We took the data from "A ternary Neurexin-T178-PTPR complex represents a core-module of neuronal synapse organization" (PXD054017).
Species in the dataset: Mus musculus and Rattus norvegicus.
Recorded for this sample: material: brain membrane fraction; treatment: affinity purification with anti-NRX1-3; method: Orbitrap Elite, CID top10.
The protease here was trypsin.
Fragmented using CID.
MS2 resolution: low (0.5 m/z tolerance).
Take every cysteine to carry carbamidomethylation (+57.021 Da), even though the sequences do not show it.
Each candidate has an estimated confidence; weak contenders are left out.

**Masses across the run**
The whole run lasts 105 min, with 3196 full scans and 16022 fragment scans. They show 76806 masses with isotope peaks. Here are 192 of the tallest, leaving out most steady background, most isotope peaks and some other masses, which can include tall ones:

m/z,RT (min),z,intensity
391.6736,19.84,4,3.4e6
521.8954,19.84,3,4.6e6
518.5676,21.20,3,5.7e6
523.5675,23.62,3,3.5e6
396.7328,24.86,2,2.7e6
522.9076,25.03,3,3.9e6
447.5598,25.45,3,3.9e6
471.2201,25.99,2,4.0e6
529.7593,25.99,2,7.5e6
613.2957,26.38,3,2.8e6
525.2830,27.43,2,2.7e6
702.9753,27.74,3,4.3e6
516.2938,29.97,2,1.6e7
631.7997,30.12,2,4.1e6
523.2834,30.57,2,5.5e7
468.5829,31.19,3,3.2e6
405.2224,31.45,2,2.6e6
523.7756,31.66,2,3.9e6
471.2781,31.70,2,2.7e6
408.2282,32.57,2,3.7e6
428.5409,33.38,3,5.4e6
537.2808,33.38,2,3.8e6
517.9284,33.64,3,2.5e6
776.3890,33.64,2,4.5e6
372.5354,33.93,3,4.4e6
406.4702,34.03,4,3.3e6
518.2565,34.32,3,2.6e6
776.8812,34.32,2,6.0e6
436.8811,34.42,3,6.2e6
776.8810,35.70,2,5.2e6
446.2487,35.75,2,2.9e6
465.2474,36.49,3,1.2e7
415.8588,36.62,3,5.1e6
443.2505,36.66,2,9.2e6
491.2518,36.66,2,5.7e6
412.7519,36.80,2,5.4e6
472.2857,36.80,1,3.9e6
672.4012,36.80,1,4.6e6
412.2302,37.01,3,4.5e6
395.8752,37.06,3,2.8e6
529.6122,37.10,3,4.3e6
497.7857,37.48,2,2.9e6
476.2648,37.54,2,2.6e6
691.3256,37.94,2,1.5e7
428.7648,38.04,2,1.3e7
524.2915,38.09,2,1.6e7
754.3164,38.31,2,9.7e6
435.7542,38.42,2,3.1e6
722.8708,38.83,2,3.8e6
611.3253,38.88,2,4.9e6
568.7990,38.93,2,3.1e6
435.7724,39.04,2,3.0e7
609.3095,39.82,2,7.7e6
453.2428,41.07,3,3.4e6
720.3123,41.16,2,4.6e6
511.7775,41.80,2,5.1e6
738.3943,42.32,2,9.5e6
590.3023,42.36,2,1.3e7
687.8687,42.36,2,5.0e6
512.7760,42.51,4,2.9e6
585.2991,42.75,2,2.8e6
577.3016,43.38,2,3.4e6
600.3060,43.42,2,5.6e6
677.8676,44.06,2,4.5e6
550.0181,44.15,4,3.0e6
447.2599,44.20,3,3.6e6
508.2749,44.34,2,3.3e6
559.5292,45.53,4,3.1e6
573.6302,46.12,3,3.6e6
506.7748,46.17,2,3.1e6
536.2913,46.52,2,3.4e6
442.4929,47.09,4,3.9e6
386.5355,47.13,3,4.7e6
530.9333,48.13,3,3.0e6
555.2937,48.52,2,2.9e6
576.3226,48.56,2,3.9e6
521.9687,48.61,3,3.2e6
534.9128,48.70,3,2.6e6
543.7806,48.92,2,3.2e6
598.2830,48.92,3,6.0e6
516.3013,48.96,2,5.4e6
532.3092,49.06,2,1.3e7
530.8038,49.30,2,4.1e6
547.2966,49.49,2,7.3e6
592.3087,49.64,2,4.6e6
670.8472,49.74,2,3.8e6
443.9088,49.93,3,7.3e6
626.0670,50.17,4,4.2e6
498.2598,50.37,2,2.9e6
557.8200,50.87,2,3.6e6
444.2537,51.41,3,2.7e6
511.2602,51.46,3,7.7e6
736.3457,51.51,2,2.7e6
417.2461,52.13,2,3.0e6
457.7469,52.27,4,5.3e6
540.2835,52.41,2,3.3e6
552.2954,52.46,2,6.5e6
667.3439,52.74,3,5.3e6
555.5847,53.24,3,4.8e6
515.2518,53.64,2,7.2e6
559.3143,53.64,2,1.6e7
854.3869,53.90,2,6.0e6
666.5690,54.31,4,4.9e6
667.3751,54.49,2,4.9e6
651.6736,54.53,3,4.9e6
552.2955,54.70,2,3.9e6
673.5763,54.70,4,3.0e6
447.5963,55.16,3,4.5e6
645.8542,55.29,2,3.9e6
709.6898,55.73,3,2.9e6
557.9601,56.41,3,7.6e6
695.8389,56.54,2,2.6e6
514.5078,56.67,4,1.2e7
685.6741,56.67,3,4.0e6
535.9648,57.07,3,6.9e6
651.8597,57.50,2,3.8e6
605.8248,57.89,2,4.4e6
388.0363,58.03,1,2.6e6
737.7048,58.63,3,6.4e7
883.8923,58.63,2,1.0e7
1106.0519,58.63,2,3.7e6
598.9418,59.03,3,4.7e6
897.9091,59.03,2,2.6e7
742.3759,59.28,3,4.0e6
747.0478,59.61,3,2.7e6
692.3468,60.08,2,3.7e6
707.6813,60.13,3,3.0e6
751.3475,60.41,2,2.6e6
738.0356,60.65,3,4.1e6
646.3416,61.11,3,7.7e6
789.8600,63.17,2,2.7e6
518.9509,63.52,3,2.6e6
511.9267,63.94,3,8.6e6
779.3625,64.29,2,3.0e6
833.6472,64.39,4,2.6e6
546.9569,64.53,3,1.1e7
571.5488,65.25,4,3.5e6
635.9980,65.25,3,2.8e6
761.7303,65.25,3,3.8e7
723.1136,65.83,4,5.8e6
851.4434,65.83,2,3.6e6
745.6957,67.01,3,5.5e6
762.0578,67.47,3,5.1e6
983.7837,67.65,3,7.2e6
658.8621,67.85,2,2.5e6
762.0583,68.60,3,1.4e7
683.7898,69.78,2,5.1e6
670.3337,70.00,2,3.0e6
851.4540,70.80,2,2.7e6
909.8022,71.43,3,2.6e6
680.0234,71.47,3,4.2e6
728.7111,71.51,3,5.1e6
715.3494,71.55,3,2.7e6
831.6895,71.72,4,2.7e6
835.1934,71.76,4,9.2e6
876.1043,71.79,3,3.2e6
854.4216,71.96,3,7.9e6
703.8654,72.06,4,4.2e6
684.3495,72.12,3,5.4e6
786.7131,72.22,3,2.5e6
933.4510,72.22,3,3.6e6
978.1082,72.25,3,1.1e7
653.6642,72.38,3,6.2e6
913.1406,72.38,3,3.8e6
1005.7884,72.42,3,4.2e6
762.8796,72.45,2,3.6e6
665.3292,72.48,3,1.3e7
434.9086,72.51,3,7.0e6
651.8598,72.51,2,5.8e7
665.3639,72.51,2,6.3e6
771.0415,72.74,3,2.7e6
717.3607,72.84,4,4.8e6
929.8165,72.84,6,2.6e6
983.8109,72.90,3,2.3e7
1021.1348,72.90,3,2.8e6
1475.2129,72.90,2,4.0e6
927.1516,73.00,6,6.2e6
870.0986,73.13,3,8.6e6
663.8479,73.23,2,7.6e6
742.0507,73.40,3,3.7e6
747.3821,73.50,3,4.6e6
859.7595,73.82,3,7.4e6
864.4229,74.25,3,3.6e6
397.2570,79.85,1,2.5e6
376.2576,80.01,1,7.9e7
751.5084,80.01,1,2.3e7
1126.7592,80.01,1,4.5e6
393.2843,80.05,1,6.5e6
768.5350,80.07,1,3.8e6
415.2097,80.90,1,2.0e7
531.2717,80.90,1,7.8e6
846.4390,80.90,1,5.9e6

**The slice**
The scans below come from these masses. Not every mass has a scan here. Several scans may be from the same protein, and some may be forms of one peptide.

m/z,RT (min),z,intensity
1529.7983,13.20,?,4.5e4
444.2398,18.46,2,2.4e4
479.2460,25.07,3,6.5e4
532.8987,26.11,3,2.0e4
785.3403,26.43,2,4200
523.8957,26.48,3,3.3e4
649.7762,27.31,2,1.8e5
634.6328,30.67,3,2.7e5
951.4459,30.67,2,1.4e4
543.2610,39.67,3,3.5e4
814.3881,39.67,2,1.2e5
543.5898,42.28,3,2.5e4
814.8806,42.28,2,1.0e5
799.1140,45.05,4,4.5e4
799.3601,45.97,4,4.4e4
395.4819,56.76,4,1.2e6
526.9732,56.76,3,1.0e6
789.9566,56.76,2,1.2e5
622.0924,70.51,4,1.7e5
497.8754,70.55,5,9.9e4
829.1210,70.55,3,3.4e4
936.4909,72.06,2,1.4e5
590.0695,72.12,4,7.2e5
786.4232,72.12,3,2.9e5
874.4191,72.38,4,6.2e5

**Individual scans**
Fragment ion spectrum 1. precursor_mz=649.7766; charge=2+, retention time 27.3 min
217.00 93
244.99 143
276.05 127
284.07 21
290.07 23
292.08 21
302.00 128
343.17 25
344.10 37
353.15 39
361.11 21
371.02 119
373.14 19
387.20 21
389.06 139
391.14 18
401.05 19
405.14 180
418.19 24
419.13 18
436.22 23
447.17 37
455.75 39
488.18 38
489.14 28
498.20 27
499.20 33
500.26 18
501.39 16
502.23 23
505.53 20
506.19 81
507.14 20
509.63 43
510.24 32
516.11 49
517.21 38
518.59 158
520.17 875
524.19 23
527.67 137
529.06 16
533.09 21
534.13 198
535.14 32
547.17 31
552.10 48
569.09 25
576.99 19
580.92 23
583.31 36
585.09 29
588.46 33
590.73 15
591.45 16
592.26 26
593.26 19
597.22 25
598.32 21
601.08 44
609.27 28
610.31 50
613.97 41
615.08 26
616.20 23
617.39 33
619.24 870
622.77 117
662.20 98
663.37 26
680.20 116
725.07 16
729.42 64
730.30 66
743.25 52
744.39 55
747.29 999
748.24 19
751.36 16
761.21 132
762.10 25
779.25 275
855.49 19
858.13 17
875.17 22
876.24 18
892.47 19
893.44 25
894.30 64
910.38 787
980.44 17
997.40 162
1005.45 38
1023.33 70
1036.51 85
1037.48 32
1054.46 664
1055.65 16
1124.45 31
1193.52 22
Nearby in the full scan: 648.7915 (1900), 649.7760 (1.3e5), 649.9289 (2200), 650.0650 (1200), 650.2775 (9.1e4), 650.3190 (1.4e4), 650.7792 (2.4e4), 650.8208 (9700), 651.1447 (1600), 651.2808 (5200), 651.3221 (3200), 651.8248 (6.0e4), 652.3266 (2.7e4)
Peptide call: DEGSYQVDETR
Assignment confidence: 99%
Labelled peaks: 217.00 = a2, 244.99 = b2, 276.05 = y2, 284.07 = b3-H2O, 302.00 = b3, 361.11 = a4, 371.02 = b4-H2O, 387.20 = y3-H2O, 389.06 = b4, 405.14 = y3, 499.20 = y8++, 502.23 = y4-H2O, 520.17 = y4, 527.67 = y9++, 534.13 = b5-H2O, 535.14 = b5-H2O 13C, 552.10 = b5, 619.24 = y5, 662.20 = b6-H2O, 663.37 = b6-H2O 13C, 680.20 = b6, 730.30 = y6-NH3, 747.29 = y6, 748.24 = y6 13C, 761.21 = b7-H2O, 762.10 = b7-H2O 13C, 779.25 = b7, 894.30 = b8, 910.38 = y7, 997.40 = y8, 1023.33 = b9, 1054.46 = y9, 1055.65 = y9 13C, 1124.45 = b10

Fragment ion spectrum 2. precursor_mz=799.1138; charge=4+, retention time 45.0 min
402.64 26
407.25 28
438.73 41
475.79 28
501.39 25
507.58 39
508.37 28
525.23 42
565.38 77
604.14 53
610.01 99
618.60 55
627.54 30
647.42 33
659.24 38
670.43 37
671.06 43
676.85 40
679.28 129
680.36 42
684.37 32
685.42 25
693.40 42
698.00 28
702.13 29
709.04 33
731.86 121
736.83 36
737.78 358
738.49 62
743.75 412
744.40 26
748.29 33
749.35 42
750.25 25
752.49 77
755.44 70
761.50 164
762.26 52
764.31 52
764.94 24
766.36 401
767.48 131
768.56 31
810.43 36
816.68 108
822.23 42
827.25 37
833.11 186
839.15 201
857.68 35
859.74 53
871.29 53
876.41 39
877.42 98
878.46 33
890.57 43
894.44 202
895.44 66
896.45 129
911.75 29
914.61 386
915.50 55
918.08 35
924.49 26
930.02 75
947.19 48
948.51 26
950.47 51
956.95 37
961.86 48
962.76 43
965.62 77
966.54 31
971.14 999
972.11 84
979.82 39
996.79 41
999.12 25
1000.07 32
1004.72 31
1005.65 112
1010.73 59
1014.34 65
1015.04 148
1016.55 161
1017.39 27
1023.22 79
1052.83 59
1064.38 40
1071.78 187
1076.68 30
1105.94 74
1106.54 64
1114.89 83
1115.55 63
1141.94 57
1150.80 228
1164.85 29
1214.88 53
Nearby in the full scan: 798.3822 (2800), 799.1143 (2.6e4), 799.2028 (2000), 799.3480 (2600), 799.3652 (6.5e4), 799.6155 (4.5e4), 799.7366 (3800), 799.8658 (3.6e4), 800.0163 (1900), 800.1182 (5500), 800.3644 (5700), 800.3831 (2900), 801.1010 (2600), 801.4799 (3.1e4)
Peptide call: NRDEGSYQVDETRNYISNSAQSNGTLM[+15.9949]K
Assignment confidence: 99%
Labelled peaks: 407.25 = y3, 565.38 = y5, 610.01 = b15+++, 659.24 = b6, 679.28 = y6, 680.36 = y6 13C, 743.75 = b19+++, 766.36 = y7, 767.48 = y7 13C, 833.11 = b14++, 839.15 = b22+++, 877.42 = y8-NH3 or b23+++, 894.44 = y8, 895.44 = y8 13C, 896.45 = b24+++, 914.61 = b15++, 950.47 = b8, 965.62 = y9, 966.54 = y9 13C, 971.14 = b16++, 1005.65 = b17-H2O++, 1016.55 = b27+++, 1071.78 = b18++, 1114.89 = b19++, 1150.80 = b20++

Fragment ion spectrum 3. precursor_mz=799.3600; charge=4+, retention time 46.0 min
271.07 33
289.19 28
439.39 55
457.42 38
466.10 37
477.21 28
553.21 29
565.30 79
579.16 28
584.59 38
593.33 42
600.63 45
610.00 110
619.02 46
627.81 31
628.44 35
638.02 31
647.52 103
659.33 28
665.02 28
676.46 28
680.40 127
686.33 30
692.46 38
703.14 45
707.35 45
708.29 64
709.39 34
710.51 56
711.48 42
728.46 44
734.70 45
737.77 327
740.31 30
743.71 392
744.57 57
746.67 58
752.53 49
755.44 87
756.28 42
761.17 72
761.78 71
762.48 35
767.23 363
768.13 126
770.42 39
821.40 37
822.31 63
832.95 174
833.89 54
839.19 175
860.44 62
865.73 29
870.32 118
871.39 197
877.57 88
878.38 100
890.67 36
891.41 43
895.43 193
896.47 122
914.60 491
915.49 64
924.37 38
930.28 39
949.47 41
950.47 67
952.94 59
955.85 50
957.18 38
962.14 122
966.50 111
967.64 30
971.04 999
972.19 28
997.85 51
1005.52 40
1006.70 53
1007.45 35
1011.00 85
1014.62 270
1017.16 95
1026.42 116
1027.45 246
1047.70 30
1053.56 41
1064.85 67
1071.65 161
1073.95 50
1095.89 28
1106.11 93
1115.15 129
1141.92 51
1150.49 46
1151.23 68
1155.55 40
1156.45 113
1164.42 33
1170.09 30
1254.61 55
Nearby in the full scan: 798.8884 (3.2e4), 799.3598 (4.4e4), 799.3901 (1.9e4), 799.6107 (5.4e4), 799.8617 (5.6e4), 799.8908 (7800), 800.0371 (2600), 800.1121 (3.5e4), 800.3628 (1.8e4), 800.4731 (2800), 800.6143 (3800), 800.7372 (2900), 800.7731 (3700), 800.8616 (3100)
Relative to scan 2, the neutral mass is about 0.98 Da heavier. The peaks in common include that scan's b15++, b15+++, b16++, b18++, b19++, b19+++, b22+++ and y5.
Peptide call: NRDEGSYQVDETRNYISNSAQSN[+0.9840]GTLM[+15.9949]K
Assignment confidence: 98%
Labelled peaks: 271.07 = b2, 565.30 = y5, 610.00 = b15+++, 647.52 = b11++, 659.33 = b6, 680.40 = y6, 743.71 = b19+++, 767.23 = y7, 768.13 = y7 13C, 822.31 = b7, 832.95 = b14++, 839.19 = b22+++, 877.57 = b23+++ or y8-H2O, 878.38 = y8-NH3, 895.43 = y8, 896.47 = y8 13C, 914.60 = b15++, 950.47 = b8, 966.50 = y9, 967.64 = y9 13C, 971.04 = b16++, 1014.62 = b17++, 1017.16 = b27+++, 1053.56 = y10, 1071.65 = b18++, 1106.11 = b19-H2O++, 1115.15 = b19++, 1164.42 = b10, 1254.61 = y12

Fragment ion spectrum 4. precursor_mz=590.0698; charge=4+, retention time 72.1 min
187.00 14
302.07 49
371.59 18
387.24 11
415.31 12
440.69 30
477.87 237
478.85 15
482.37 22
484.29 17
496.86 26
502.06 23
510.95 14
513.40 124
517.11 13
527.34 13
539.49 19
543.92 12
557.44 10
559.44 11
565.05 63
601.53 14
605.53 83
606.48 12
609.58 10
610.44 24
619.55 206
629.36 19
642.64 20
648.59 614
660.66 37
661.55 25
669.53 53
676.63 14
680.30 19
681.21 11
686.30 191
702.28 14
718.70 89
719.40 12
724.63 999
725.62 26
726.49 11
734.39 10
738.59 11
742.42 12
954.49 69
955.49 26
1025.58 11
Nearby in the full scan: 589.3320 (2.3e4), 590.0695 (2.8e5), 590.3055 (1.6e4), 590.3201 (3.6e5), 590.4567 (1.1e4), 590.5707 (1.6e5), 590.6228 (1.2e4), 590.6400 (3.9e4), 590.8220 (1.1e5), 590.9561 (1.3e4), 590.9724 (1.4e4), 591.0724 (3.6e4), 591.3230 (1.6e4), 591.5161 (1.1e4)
Peptide call: SVDLSYNKLQALAPDLFHGLR
Assignment confidence: 99%
Labelled peaks: 302.07 = b3, 477.87 = y8++, 482.37 = y4, 513.40 = y9++, 565.05 = y15+++, 605.53 = y11++, 610.44 = b11++, 619.55 = y16+++, 648.59 = y17+++, 669.53 = y12++, 686.30 = y18+++, 718.70 = y19-H2O+++ or y19-NH3+++, 724.63 = y19+++, 954.49 = y8, 955.49 = y8 13C

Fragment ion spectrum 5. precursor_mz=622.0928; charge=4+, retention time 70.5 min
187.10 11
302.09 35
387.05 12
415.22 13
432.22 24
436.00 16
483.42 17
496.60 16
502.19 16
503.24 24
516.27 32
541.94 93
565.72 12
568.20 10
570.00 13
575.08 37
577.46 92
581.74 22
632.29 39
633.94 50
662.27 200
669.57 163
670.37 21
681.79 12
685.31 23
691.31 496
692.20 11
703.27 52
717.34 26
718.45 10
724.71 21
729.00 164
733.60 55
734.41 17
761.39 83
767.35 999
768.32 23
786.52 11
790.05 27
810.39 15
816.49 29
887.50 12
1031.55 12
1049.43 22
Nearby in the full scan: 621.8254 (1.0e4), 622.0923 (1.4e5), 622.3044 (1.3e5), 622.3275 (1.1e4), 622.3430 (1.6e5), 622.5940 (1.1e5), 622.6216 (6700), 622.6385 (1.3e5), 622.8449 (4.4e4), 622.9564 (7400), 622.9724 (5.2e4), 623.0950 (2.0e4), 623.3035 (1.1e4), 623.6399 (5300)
Against scan 4, the neutral mass is about 128.09 Da heavier. The peaks in common include that scan's b3. Shifted by that mass, divided by the ion's charge: that scan's y8++ to 541.94 (y9++ here), y9++ to 577.46 (y10++ here), y11++ to 669.57 (y12++ here), y12++ to 733.60 (y13++ here), y16+++ to 662.27 (y17+++ here).
Peptide call: SVDLSYNKLQALAPDLFHGLRK
Assignment confidence: 99%
Labelled peaks: 302.09 = b3, 541.94 = y9++, 575.08 = b10++, 577.46 = y10++, 633.94 = y11++, 662.27 = y17+++, 669.57 = y12++, 691.31 = y18+++, 729.00 = y19+++, 733.60 = y13++, 761.39 = b7-H2O or y20-H2O+++, 767.35 = y20+++, 790.05 = y14++

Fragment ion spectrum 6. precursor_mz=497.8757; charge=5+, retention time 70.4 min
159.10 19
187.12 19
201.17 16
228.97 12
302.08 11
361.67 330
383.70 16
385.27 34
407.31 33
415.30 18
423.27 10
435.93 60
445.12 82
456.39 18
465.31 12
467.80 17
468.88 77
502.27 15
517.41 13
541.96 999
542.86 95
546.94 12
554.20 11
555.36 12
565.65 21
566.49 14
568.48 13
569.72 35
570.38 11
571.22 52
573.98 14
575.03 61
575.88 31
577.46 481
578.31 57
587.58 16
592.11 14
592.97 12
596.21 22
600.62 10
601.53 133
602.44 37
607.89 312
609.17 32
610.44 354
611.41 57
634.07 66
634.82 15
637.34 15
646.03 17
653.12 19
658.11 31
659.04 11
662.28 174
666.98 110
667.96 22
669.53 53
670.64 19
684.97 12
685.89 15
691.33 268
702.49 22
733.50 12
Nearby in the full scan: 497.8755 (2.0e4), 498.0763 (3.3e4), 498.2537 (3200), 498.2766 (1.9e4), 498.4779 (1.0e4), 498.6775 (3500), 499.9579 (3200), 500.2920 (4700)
The same neutral mass as scan 5, at another charge and at about the same time. The peaks in common include that scan's b10++, y9++, y10++, y11++, y12++, y17+++ and y18+++.
Peptide call: SVDLSYNKLQALAPDLFHGLRK
Assignment confidence: 99%
Labelled peaks: 435.93 = y7++, 541.96 = y9++, 575.03 = b10++, 577.46 = y10++, 601.53 = b11-H2O++, 607.89 = y16+++, 610.44 = y5 or b11++, 634.07 = y11++, 662.28 = y17+++, 666.98 = b12++, 669.53 = y12++, 691.33 = y18+++, 702.49 = b13++

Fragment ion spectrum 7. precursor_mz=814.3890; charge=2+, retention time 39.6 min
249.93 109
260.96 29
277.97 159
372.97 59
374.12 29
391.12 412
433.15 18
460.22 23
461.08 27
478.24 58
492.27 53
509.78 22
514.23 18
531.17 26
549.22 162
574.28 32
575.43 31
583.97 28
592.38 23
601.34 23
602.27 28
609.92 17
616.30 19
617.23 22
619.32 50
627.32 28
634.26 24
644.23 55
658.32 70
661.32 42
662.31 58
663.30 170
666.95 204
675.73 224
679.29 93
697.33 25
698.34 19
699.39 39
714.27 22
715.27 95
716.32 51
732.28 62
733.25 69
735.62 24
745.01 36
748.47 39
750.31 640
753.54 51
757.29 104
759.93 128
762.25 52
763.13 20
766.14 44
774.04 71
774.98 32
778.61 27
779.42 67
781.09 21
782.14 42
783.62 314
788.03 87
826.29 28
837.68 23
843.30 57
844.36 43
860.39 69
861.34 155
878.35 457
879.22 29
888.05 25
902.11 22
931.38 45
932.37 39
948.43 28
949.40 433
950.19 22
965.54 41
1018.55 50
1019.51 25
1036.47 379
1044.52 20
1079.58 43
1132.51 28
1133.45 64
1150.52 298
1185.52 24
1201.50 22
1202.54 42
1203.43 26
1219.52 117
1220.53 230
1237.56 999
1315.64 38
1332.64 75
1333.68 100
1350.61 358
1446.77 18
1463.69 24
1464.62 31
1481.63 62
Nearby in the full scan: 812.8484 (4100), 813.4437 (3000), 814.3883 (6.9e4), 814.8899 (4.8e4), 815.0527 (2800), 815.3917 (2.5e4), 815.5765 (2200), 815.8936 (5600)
Peptide call: NYISNSAQSNGTLMK
Assignment confidence: 99%
Labelled peaks: 249.93 = a2, 277.97 = b2 or y2, 391.12 = b3 or y3, 460.22 = b4-H2O, 461.08 = b4-NH3, 478.24 = b4, 492.27 = y4, 549.22 = y5, 574.28 = b5-H2O, 661.32 = b6-H2O, 662.31 = b6-NH3, 663.30 = y6, 666.95 = y13-H2O++, 675.73 = y13++, 679.29 = b6, 750.31 = y7, 757.29 = y14++, 861.34 = b8-NH3 or y8-NH3, 878.35 = y8, 879.22 = y8 13C, 931.38 = y9-H2O, 948.43 = b9-NH3, 949.40 = y9, 1036.47 = y10, 1132.51 = y11-H2O, 1133.45 = y11-NH3, 1150.52 = y11, 1219.52 = b12-H2O or y12-H2O, 1220.53 = y12-NH3 or b12-NH3, 1237.56 = y12, 1333.68 = y13-NH3 or b13-NH3, 1350.61 = y13, 1463.69 = b14-H2O, 1464.62 = b14-NH3, 1481.63 = b14

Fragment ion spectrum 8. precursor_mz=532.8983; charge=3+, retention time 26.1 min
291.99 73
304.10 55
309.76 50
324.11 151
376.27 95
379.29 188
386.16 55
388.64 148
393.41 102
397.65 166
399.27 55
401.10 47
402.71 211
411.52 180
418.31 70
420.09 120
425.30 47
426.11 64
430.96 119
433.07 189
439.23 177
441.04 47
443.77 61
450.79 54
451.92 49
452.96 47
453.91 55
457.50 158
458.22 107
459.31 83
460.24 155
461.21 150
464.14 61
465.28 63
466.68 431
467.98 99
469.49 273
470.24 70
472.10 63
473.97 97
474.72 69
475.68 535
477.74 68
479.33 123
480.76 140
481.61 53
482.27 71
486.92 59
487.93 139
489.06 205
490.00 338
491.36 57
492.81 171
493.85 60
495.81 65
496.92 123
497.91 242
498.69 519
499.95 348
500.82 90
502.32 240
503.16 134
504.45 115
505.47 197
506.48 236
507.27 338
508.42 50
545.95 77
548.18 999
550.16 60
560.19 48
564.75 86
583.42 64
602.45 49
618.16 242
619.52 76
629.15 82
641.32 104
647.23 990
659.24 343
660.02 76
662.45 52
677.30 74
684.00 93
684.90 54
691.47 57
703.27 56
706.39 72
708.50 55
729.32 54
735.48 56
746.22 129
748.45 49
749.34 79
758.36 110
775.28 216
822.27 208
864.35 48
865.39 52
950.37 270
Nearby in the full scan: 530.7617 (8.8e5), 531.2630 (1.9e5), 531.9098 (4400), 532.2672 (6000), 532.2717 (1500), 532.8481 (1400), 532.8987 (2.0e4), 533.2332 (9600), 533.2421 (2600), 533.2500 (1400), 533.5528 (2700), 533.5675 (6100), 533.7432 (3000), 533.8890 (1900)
Relative to scan 3, this peptide measures about 1597.74 Da lighter. Recurring here: that scan's b6, b7 and b8.
Peptide call: NRDEGSYQVDET[+27.9949]R
Assignment confidence: 85%
Could also be: none of these, 15%
Labelled peaks: 304.10 = y2, 324.11 = y5++, 386.16 = b3, 388.64 = y6++, 411.52 = b7++, 433.07 = y3, 466.68 = b8-H2O++, 475.68 = b8++, 548.18 = y4, 647.23 = y5, 659.24 = b6, 775.28 = y6, 822.27 = b7, 950.37 = b8

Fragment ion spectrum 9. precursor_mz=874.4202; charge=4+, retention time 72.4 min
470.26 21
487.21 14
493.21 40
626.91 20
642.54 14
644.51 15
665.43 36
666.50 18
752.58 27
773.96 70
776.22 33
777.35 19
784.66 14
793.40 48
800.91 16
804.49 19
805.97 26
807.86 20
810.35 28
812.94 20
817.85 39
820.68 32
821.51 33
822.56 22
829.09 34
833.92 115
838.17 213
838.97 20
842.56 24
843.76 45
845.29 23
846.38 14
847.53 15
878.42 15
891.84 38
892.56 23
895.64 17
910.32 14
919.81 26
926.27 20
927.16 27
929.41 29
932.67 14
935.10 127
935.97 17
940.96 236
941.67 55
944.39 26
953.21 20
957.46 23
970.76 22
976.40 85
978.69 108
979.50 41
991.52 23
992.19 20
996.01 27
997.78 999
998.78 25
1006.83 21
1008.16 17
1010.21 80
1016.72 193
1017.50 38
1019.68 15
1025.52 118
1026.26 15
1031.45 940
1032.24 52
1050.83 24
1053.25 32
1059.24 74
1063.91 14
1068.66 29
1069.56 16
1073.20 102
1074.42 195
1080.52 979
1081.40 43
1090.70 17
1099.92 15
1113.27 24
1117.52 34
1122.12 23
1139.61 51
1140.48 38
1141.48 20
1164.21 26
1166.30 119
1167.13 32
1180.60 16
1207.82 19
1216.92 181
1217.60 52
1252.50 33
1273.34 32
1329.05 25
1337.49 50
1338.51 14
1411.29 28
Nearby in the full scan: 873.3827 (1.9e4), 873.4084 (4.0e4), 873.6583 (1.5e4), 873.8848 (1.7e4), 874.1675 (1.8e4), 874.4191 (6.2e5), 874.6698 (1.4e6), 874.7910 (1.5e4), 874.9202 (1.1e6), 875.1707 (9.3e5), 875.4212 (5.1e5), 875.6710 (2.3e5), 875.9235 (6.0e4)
Peptide call: AGQFTGLM[+15.9949]QLTWLYLDHNHICSVQGDAFQK
Assignment confidence: 99%
Labelled peaks: 493.21 = y4, 665.43 = y6, 666.50 = y6 13C, 793.40 = y7, 892.56 = y8, 935.10 = y16++, 940.96 = y23+++, 978.69 = y24+++, 997.78 = y25+++, 1016.72 = y17++, 1025.52 = b27+++ or y26-H2O+++, 1031.45 = y26+++, 1073.20 = y18++, 1074.42 = b28+++ or y27-H2O+++, 1080.52 = y27+++, 1122.12 = b19++, 1139.61 = y10, 1140.48 = y10 13C, 1166.30 = y19++, 1216.92 = y20++, 1252.50 = y11, 1273.34 = y21++

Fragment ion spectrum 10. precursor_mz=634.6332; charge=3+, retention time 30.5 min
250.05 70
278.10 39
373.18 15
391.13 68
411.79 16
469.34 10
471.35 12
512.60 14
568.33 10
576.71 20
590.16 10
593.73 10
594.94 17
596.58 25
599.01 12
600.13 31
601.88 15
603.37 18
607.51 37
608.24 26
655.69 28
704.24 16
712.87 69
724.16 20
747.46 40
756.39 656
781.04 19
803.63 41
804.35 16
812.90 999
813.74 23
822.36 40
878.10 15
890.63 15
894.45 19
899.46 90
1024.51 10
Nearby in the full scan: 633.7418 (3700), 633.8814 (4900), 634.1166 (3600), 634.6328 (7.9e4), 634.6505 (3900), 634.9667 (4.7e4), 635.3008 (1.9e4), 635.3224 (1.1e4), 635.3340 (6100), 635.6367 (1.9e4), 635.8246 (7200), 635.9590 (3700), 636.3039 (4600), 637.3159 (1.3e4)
Peptide call: NYISNSAQSN[+0.9840]GTLM[+15.9949]KEK
Assignment confidence: 98%
Labelled peaks: 250.05 = a2, 278.10 = b2, 391.13 = b3, 576.71 = y10++, 596.58 = y16+++, 655.69 = y12++, 712.87 = y13++, 756.39 = y14++, 812.90 = y15++, 822.36 = y7

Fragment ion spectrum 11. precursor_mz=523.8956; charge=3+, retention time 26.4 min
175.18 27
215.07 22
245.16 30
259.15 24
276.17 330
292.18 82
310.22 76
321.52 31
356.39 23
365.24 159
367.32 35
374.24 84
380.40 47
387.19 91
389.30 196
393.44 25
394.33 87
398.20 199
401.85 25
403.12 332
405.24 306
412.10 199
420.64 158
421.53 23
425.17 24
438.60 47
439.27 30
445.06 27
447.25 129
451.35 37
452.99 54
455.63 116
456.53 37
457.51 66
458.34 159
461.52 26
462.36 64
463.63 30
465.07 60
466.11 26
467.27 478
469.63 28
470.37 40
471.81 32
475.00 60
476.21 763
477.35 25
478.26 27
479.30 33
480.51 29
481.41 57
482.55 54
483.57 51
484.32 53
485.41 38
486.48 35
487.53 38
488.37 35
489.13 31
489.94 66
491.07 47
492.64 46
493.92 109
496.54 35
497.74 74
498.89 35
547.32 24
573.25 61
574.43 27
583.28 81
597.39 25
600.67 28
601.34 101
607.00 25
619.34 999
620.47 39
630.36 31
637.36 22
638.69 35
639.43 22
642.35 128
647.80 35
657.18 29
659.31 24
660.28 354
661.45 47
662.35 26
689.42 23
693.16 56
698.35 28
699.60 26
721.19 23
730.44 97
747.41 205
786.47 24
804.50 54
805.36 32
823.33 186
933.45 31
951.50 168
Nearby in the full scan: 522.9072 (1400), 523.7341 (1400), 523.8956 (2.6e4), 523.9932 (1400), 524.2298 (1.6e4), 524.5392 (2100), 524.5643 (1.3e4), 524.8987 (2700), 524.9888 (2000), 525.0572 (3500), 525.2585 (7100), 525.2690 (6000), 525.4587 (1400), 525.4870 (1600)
Against scan 1, the neutral mass is about 271.13 Da heavier. The peaks in common include scan 1's y2, y3, y5 and y6. Shifted by that mass: scan 1's b3 to 573.25 (b5 here), b4 to 660.28 (b6 here), b5 to 823.33 (b7 here), b6 to 951.50 (b8 here).
Peptide call: N[+0.9840]RDEGSYQVDETR
Assignment confidence: 95%
Labelled peaks: 175.18 = y1, 276.17 = y2, 365.24 = y6-H2O++, 374.24 = y6++, 387.19 = b3, 403.12 = b7-H2O++, 405.24 = y3, 412.10 = b7++, 455.63 = y7++, 467.27 = b8-H2O++, 476.21 = b8++, 573.25 = b5, 574.43 = b5 13C, 583.28 = b10++ or y10-H2O++, 601.34 = y5-H2O, 619.34 = y5, 620.47 = y5 13C, 642.35 = b6-H2O, 660.28 = b6, 661.45 = b6 13C, 747.41 = y6, 823.33 = b7, 951.50 = b8

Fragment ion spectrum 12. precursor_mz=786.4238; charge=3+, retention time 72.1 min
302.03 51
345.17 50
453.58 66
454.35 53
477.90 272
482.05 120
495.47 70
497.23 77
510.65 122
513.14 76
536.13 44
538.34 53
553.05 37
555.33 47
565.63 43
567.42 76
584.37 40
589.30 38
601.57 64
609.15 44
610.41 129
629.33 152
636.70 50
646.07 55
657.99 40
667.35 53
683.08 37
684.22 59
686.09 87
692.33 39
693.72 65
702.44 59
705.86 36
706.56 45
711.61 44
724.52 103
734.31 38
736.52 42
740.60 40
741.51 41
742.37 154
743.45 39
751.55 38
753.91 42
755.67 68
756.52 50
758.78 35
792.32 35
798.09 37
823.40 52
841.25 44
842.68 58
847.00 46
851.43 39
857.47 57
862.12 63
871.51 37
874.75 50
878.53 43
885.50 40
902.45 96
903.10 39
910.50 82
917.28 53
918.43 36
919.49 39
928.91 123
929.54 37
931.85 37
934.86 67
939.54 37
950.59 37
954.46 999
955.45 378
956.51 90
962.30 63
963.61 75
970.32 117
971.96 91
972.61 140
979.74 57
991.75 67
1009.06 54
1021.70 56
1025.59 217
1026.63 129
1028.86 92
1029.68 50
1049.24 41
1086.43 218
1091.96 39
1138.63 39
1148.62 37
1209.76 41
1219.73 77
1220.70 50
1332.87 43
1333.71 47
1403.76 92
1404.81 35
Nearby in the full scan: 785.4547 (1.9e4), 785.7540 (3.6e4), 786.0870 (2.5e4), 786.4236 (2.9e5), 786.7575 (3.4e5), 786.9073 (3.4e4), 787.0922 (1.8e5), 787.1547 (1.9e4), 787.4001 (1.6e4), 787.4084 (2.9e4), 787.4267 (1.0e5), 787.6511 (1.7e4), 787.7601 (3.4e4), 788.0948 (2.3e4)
Same neutral mass as scan 4, at another charge and at about the same time. The peaks in common include scan 4's b3, b11++, y8, y8++ and y18+++.
Peptide call: SVDLSYNKLQALAPDLFHGLR
Assignment confidence: 99%
Labelled peaks: 302.03 = b3, 345.17 = y3, 477.90 = y8++, 510.65 = b9++, 610.41 = b11++, 629.33 = y5, 686.09 = y18+++, 702.44 = b13++, 724.52 = y19+++ or y6-H2O, 742.37 = y6, 743.45 = y6 13C, 847.00 = y15++, 857.47 = y7, 928.91 = y16++, 954.46 = y8, 955.45 = y8 13C, 971.96 = y17++, 1025.59 = y9, 1026.63 = y9 13C, 1028.86 = y18++, 1086.43 = y19++, 1138.63 = y10, 1148.62 = b10, 1219.73 = b11, 1220.70 = b11 13C, 1403.76 = b13, 1404.81 = b13 13C

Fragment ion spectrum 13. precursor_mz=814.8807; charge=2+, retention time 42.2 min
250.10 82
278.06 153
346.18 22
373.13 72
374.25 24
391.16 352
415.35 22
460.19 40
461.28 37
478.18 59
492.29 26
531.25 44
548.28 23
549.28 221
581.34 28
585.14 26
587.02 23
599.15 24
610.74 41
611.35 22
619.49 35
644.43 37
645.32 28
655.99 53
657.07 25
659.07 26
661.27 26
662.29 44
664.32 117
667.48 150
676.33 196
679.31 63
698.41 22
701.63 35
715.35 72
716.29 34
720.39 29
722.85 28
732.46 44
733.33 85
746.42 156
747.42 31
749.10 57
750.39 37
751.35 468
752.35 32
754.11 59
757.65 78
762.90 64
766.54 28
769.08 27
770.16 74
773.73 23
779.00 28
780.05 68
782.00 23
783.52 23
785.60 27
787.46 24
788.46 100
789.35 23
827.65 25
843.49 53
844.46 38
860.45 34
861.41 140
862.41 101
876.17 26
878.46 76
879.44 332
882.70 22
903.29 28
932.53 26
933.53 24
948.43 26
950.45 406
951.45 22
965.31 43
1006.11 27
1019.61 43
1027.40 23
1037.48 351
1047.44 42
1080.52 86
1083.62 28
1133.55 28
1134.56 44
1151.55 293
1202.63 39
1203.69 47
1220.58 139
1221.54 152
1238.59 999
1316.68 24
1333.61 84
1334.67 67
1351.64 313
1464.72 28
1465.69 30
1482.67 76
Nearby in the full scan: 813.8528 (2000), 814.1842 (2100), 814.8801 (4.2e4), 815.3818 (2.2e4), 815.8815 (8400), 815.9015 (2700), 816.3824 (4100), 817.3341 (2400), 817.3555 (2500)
Against scan 7, the neutral mass is about 0.98 Da heavier. Shared peaks include that scan's b4, b6, y4 and y5.
Peptide call: NYISNSAQSN[+0.9840]GTLMK
Assignment confidence: 99%
Labelled peaks: 250.10 = a2, 278.06 = b2 or y2, 391.16 = b3 or y3, 460.19 = b4-H2O, 478.18 = b4, 492.29 = y4, 531.25 = y5-H2O, 549.28 = y5, 661.27 = b6-H2O, 662.29 = b6-NH3, 664.32 = y6, 667.48 = y13-H2O++, 676.33 = y13++, 679.31 = b6, 733.33 = b7-NH3 or y7-H2O, 750.39 = b7, 751.35 = y7, 752.35 = y7 13C, 860.45 = b8-H2O, 861.41 = b8-NH3 or y8-H2O, 878.46 = b8, 879.44 = y8, 932.53 = y9-H2O, 948.43 = b9-NH3, 950.45 = y9, 951.45 = y9 13C, 1037.48 = y10, 1080.52 = b10, 1133.55 = y11-H2O, 1134.56 = y11-NH3, 1151.55 = y11, 1220.58 = y12-H2O or b12-H2O, 1221.54 = y12-NH3 or b12-NH3, 1238.59 = y12, 1333.61 = b13-H2O or y13-H2O, 1351.64 = y13, 1464.72 = b14-H2O, 1465.69 = b14-NH3, 1482.67 = b14

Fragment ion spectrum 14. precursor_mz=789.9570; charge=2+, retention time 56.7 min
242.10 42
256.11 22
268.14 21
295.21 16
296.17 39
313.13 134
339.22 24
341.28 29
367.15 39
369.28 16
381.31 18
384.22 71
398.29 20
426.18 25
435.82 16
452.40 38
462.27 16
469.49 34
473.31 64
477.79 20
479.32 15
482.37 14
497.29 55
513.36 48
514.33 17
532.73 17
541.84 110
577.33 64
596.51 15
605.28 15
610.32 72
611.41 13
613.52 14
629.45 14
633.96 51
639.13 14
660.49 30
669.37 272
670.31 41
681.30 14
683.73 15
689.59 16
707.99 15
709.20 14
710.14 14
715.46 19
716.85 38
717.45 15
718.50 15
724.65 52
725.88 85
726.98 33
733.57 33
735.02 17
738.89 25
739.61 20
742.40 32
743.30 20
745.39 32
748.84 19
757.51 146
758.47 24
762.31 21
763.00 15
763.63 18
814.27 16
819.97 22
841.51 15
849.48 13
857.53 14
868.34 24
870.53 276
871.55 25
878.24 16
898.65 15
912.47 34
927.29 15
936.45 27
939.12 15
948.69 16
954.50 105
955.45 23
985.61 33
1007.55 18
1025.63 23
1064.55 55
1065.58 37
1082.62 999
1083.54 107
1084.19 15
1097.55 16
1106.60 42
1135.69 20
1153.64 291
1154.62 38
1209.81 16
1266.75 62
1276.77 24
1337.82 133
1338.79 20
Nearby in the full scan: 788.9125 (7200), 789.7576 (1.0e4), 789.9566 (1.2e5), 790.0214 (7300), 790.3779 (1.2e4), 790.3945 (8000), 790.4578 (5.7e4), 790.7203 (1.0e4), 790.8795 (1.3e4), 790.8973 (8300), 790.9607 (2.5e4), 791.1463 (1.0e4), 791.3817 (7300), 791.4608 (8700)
Relative to scan 5, the neutral mass is about 906.44 Da lighter. Recurring here: that scan's y9++, y11++, y12++ and y13++.
Peptide call: LQALAPDLFHGLRK
Assignment confidence: 99%
Labelled peaks: 242.10 = b2, 296.17 = b3-NH3, 313.13 = b3, 426.18 = b4, 473.31 = y4, 497.29 = b5, 541.84 = y9++, 610.32 = y5, 611.41 = y5 13C, 633.96 = y11++, 669.37 = y12++, 733.57 = y13++, 757.51 = y6, 758.47 = y6 13C, 870.53 = y7, 871.55 = y7 13C, 985.61 = y8, 1064.55 = y9-H2O, 1082.62 = y9, 1083.54 = y9 13C, 1106.60 = b10, 1153.64 = y10, 1154.62 = y10 13C, 1266.75 = y11, 1276.77 = b12, 1337.82 = y12, 1338.79 = y12 13C

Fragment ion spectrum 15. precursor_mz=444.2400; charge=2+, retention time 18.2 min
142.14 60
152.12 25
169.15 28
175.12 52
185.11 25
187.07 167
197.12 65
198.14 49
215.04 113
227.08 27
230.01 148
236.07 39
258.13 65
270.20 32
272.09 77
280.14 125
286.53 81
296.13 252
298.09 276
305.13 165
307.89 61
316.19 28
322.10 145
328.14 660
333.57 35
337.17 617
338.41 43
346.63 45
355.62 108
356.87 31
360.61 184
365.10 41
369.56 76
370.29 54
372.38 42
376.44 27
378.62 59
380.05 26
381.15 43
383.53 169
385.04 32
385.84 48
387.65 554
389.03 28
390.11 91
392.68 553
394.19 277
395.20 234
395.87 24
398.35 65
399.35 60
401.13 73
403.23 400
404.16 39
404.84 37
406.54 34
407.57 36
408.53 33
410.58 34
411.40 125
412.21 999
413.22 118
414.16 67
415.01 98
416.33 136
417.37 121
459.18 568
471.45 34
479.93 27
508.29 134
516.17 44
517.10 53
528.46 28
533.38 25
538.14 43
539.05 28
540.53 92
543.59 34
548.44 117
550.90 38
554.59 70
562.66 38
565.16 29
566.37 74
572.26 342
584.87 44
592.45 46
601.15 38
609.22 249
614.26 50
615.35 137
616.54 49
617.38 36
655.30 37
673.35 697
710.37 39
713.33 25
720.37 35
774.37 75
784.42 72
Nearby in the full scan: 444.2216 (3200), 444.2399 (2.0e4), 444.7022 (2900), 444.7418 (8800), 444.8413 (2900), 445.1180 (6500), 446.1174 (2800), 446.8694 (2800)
Peptide call: LTTLHM[+15.9949]R
Assignment confidence: 99%
Labelled peaks: 175.12 = y1, 187.07 = a2, 197.12 = b2-H2O, 215.04 = b2, 298.09 = b3-H2O, 305.13 = y2-NH3, 316.19 = b3, 322.10 = y2, 337.17 = y5++, 387.65 = y6++, 459.18 = y3, 548.44 = b5-H2O, 566.37 = b5, 572.26 = y4, 655.30 = y5-H2O, 673.35 = y5, 713.33 = b6, 774.37 = y6

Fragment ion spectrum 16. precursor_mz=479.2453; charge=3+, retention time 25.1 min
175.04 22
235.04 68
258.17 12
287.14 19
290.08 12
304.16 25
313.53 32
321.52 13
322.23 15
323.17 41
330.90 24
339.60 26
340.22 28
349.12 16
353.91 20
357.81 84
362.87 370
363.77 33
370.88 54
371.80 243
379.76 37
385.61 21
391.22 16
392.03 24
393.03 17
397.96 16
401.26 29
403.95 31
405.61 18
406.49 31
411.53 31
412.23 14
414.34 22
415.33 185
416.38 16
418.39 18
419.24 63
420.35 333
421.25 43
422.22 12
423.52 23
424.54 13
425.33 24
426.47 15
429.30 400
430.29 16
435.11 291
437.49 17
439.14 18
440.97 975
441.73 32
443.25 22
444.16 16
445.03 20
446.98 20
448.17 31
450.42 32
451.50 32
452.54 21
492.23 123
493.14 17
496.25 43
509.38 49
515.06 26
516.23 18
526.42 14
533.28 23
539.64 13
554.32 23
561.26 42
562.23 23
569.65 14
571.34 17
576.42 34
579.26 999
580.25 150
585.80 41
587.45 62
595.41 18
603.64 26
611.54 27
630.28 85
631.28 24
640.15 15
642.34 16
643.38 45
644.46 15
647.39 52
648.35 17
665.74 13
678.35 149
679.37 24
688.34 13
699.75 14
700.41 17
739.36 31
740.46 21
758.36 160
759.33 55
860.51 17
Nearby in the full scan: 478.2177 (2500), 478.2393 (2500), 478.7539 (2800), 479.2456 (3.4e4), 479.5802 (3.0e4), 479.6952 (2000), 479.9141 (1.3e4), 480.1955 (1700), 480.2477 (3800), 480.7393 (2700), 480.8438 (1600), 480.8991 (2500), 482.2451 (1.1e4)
Peptide call: DFRPNKVSETSR
Assignment confidence: 99%
Labelled peaks: 175.04 = y1, 379.76 = b6++, 419.24 = b3, 420.35 = b7-H2O++, 429.30 = b7++, 435.11 = y11-H2O+++, 440.97 = y11+++, 492.23 = y4, 493.14 = y4 13C, 509.38 = y9++, 561.26 = y5-H2O, 579.26 = y5, 580.25 = y5 13C, 587.45 = y10++, 630.28 = b5, 678.35 = y6, 679.37 = y6 13C, 758.36 = b6, 759.33 = b6 13C

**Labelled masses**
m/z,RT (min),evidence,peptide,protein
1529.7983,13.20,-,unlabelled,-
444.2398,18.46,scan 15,LTTLHM[+15.9949]R,Lrrtm1
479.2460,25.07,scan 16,DFRPNKVSETSR,Nrxn3
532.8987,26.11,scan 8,NRDEGSYQVDET[+27.9949]R,Nrxn3
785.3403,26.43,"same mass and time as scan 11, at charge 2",N[+0.9840]RDEGSYQVDETR,Nrxn3
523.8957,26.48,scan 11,N[+0.9840]RDEGSYQVDETR,Nrxn3
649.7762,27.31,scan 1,DEGSYQVDETR,Nrxn3
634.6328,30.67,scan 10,NYISNSAQSN[+0.9840]GTLM[+15.9949]KEK,Nrxn3
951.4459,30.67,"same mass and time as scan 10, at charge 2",NYISNSAQSN[+0.9840]GTLM[+15.9949]KEK,Nrxn3
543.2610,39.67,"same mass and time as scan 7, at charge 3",NYISNSAQSNGTLMK,Nrxn3
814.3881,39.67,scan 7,NYISNSAQSNGTLMK,Nrxn3
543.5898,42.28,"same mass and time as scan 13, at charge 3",NYISNSAQSN[+0.9840]GTLMK,Nrxn3
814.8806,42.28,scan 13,NYISNSAQSN[+0.9840]GTLMK,Nrxn3
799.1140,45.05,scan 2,NRDEGSYQVDETRNYISNSAQSNGTLM[+15.9949]K,Nrxn3
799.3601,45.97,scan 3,NRDEGSYQVDETRNYISNSAQSN[+0.9840]GTLM[+15.9949]K,Nrxn3
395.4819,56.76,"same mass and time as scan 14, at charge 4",LQALAPDLFHGLRK,Lrrtm1
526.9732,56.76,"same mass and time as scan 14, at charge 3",LQALAPDLFHGLRK,Lrrtm1
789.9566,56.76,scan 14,LQALAPDLFHGLRK,Lrrtm1
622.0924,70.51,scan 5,SVDLSYNKLQALAPDLFHGLRK,Lrrtm1
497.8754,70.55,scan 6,SVDLSYNKLQALAPDLFHGLRK,Lrrtm1
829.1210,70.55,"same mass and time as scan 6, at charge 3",SVDLSYNKLQALAPDLFHGLRK,Lrrtm1
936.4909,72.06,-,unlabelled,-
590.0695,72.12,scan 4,SVDLSYNKLQALAPDLFHGLR,Lrrtm1
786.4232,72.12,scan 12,SVDLSYNKLQALAPDLFHGLR,Lrrtm1
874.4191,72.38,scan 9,AGQFTGLM[+15.9949]QLTWLYLDHNHICSVQGDAFQK,Lrrtm1

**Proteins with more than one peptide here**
- Scans 1, 2, 3, 7, 8, 10, 11, 13 and 16: 6 peptides of Neurexin-3 (Nrxn3, Q6P9K9). These scans cover residues 1388-1399 and 1522-1551 of its 1571 residues.
- Scans 4, 5, 6, 9, 12, 14 and 15: 5 peptides of Leucine-rich repeat transmembrane neuronal protein 1 (Lrrtm1, Q8K377). These scans cover residues 82-111 and 141-169 of its 522 residues.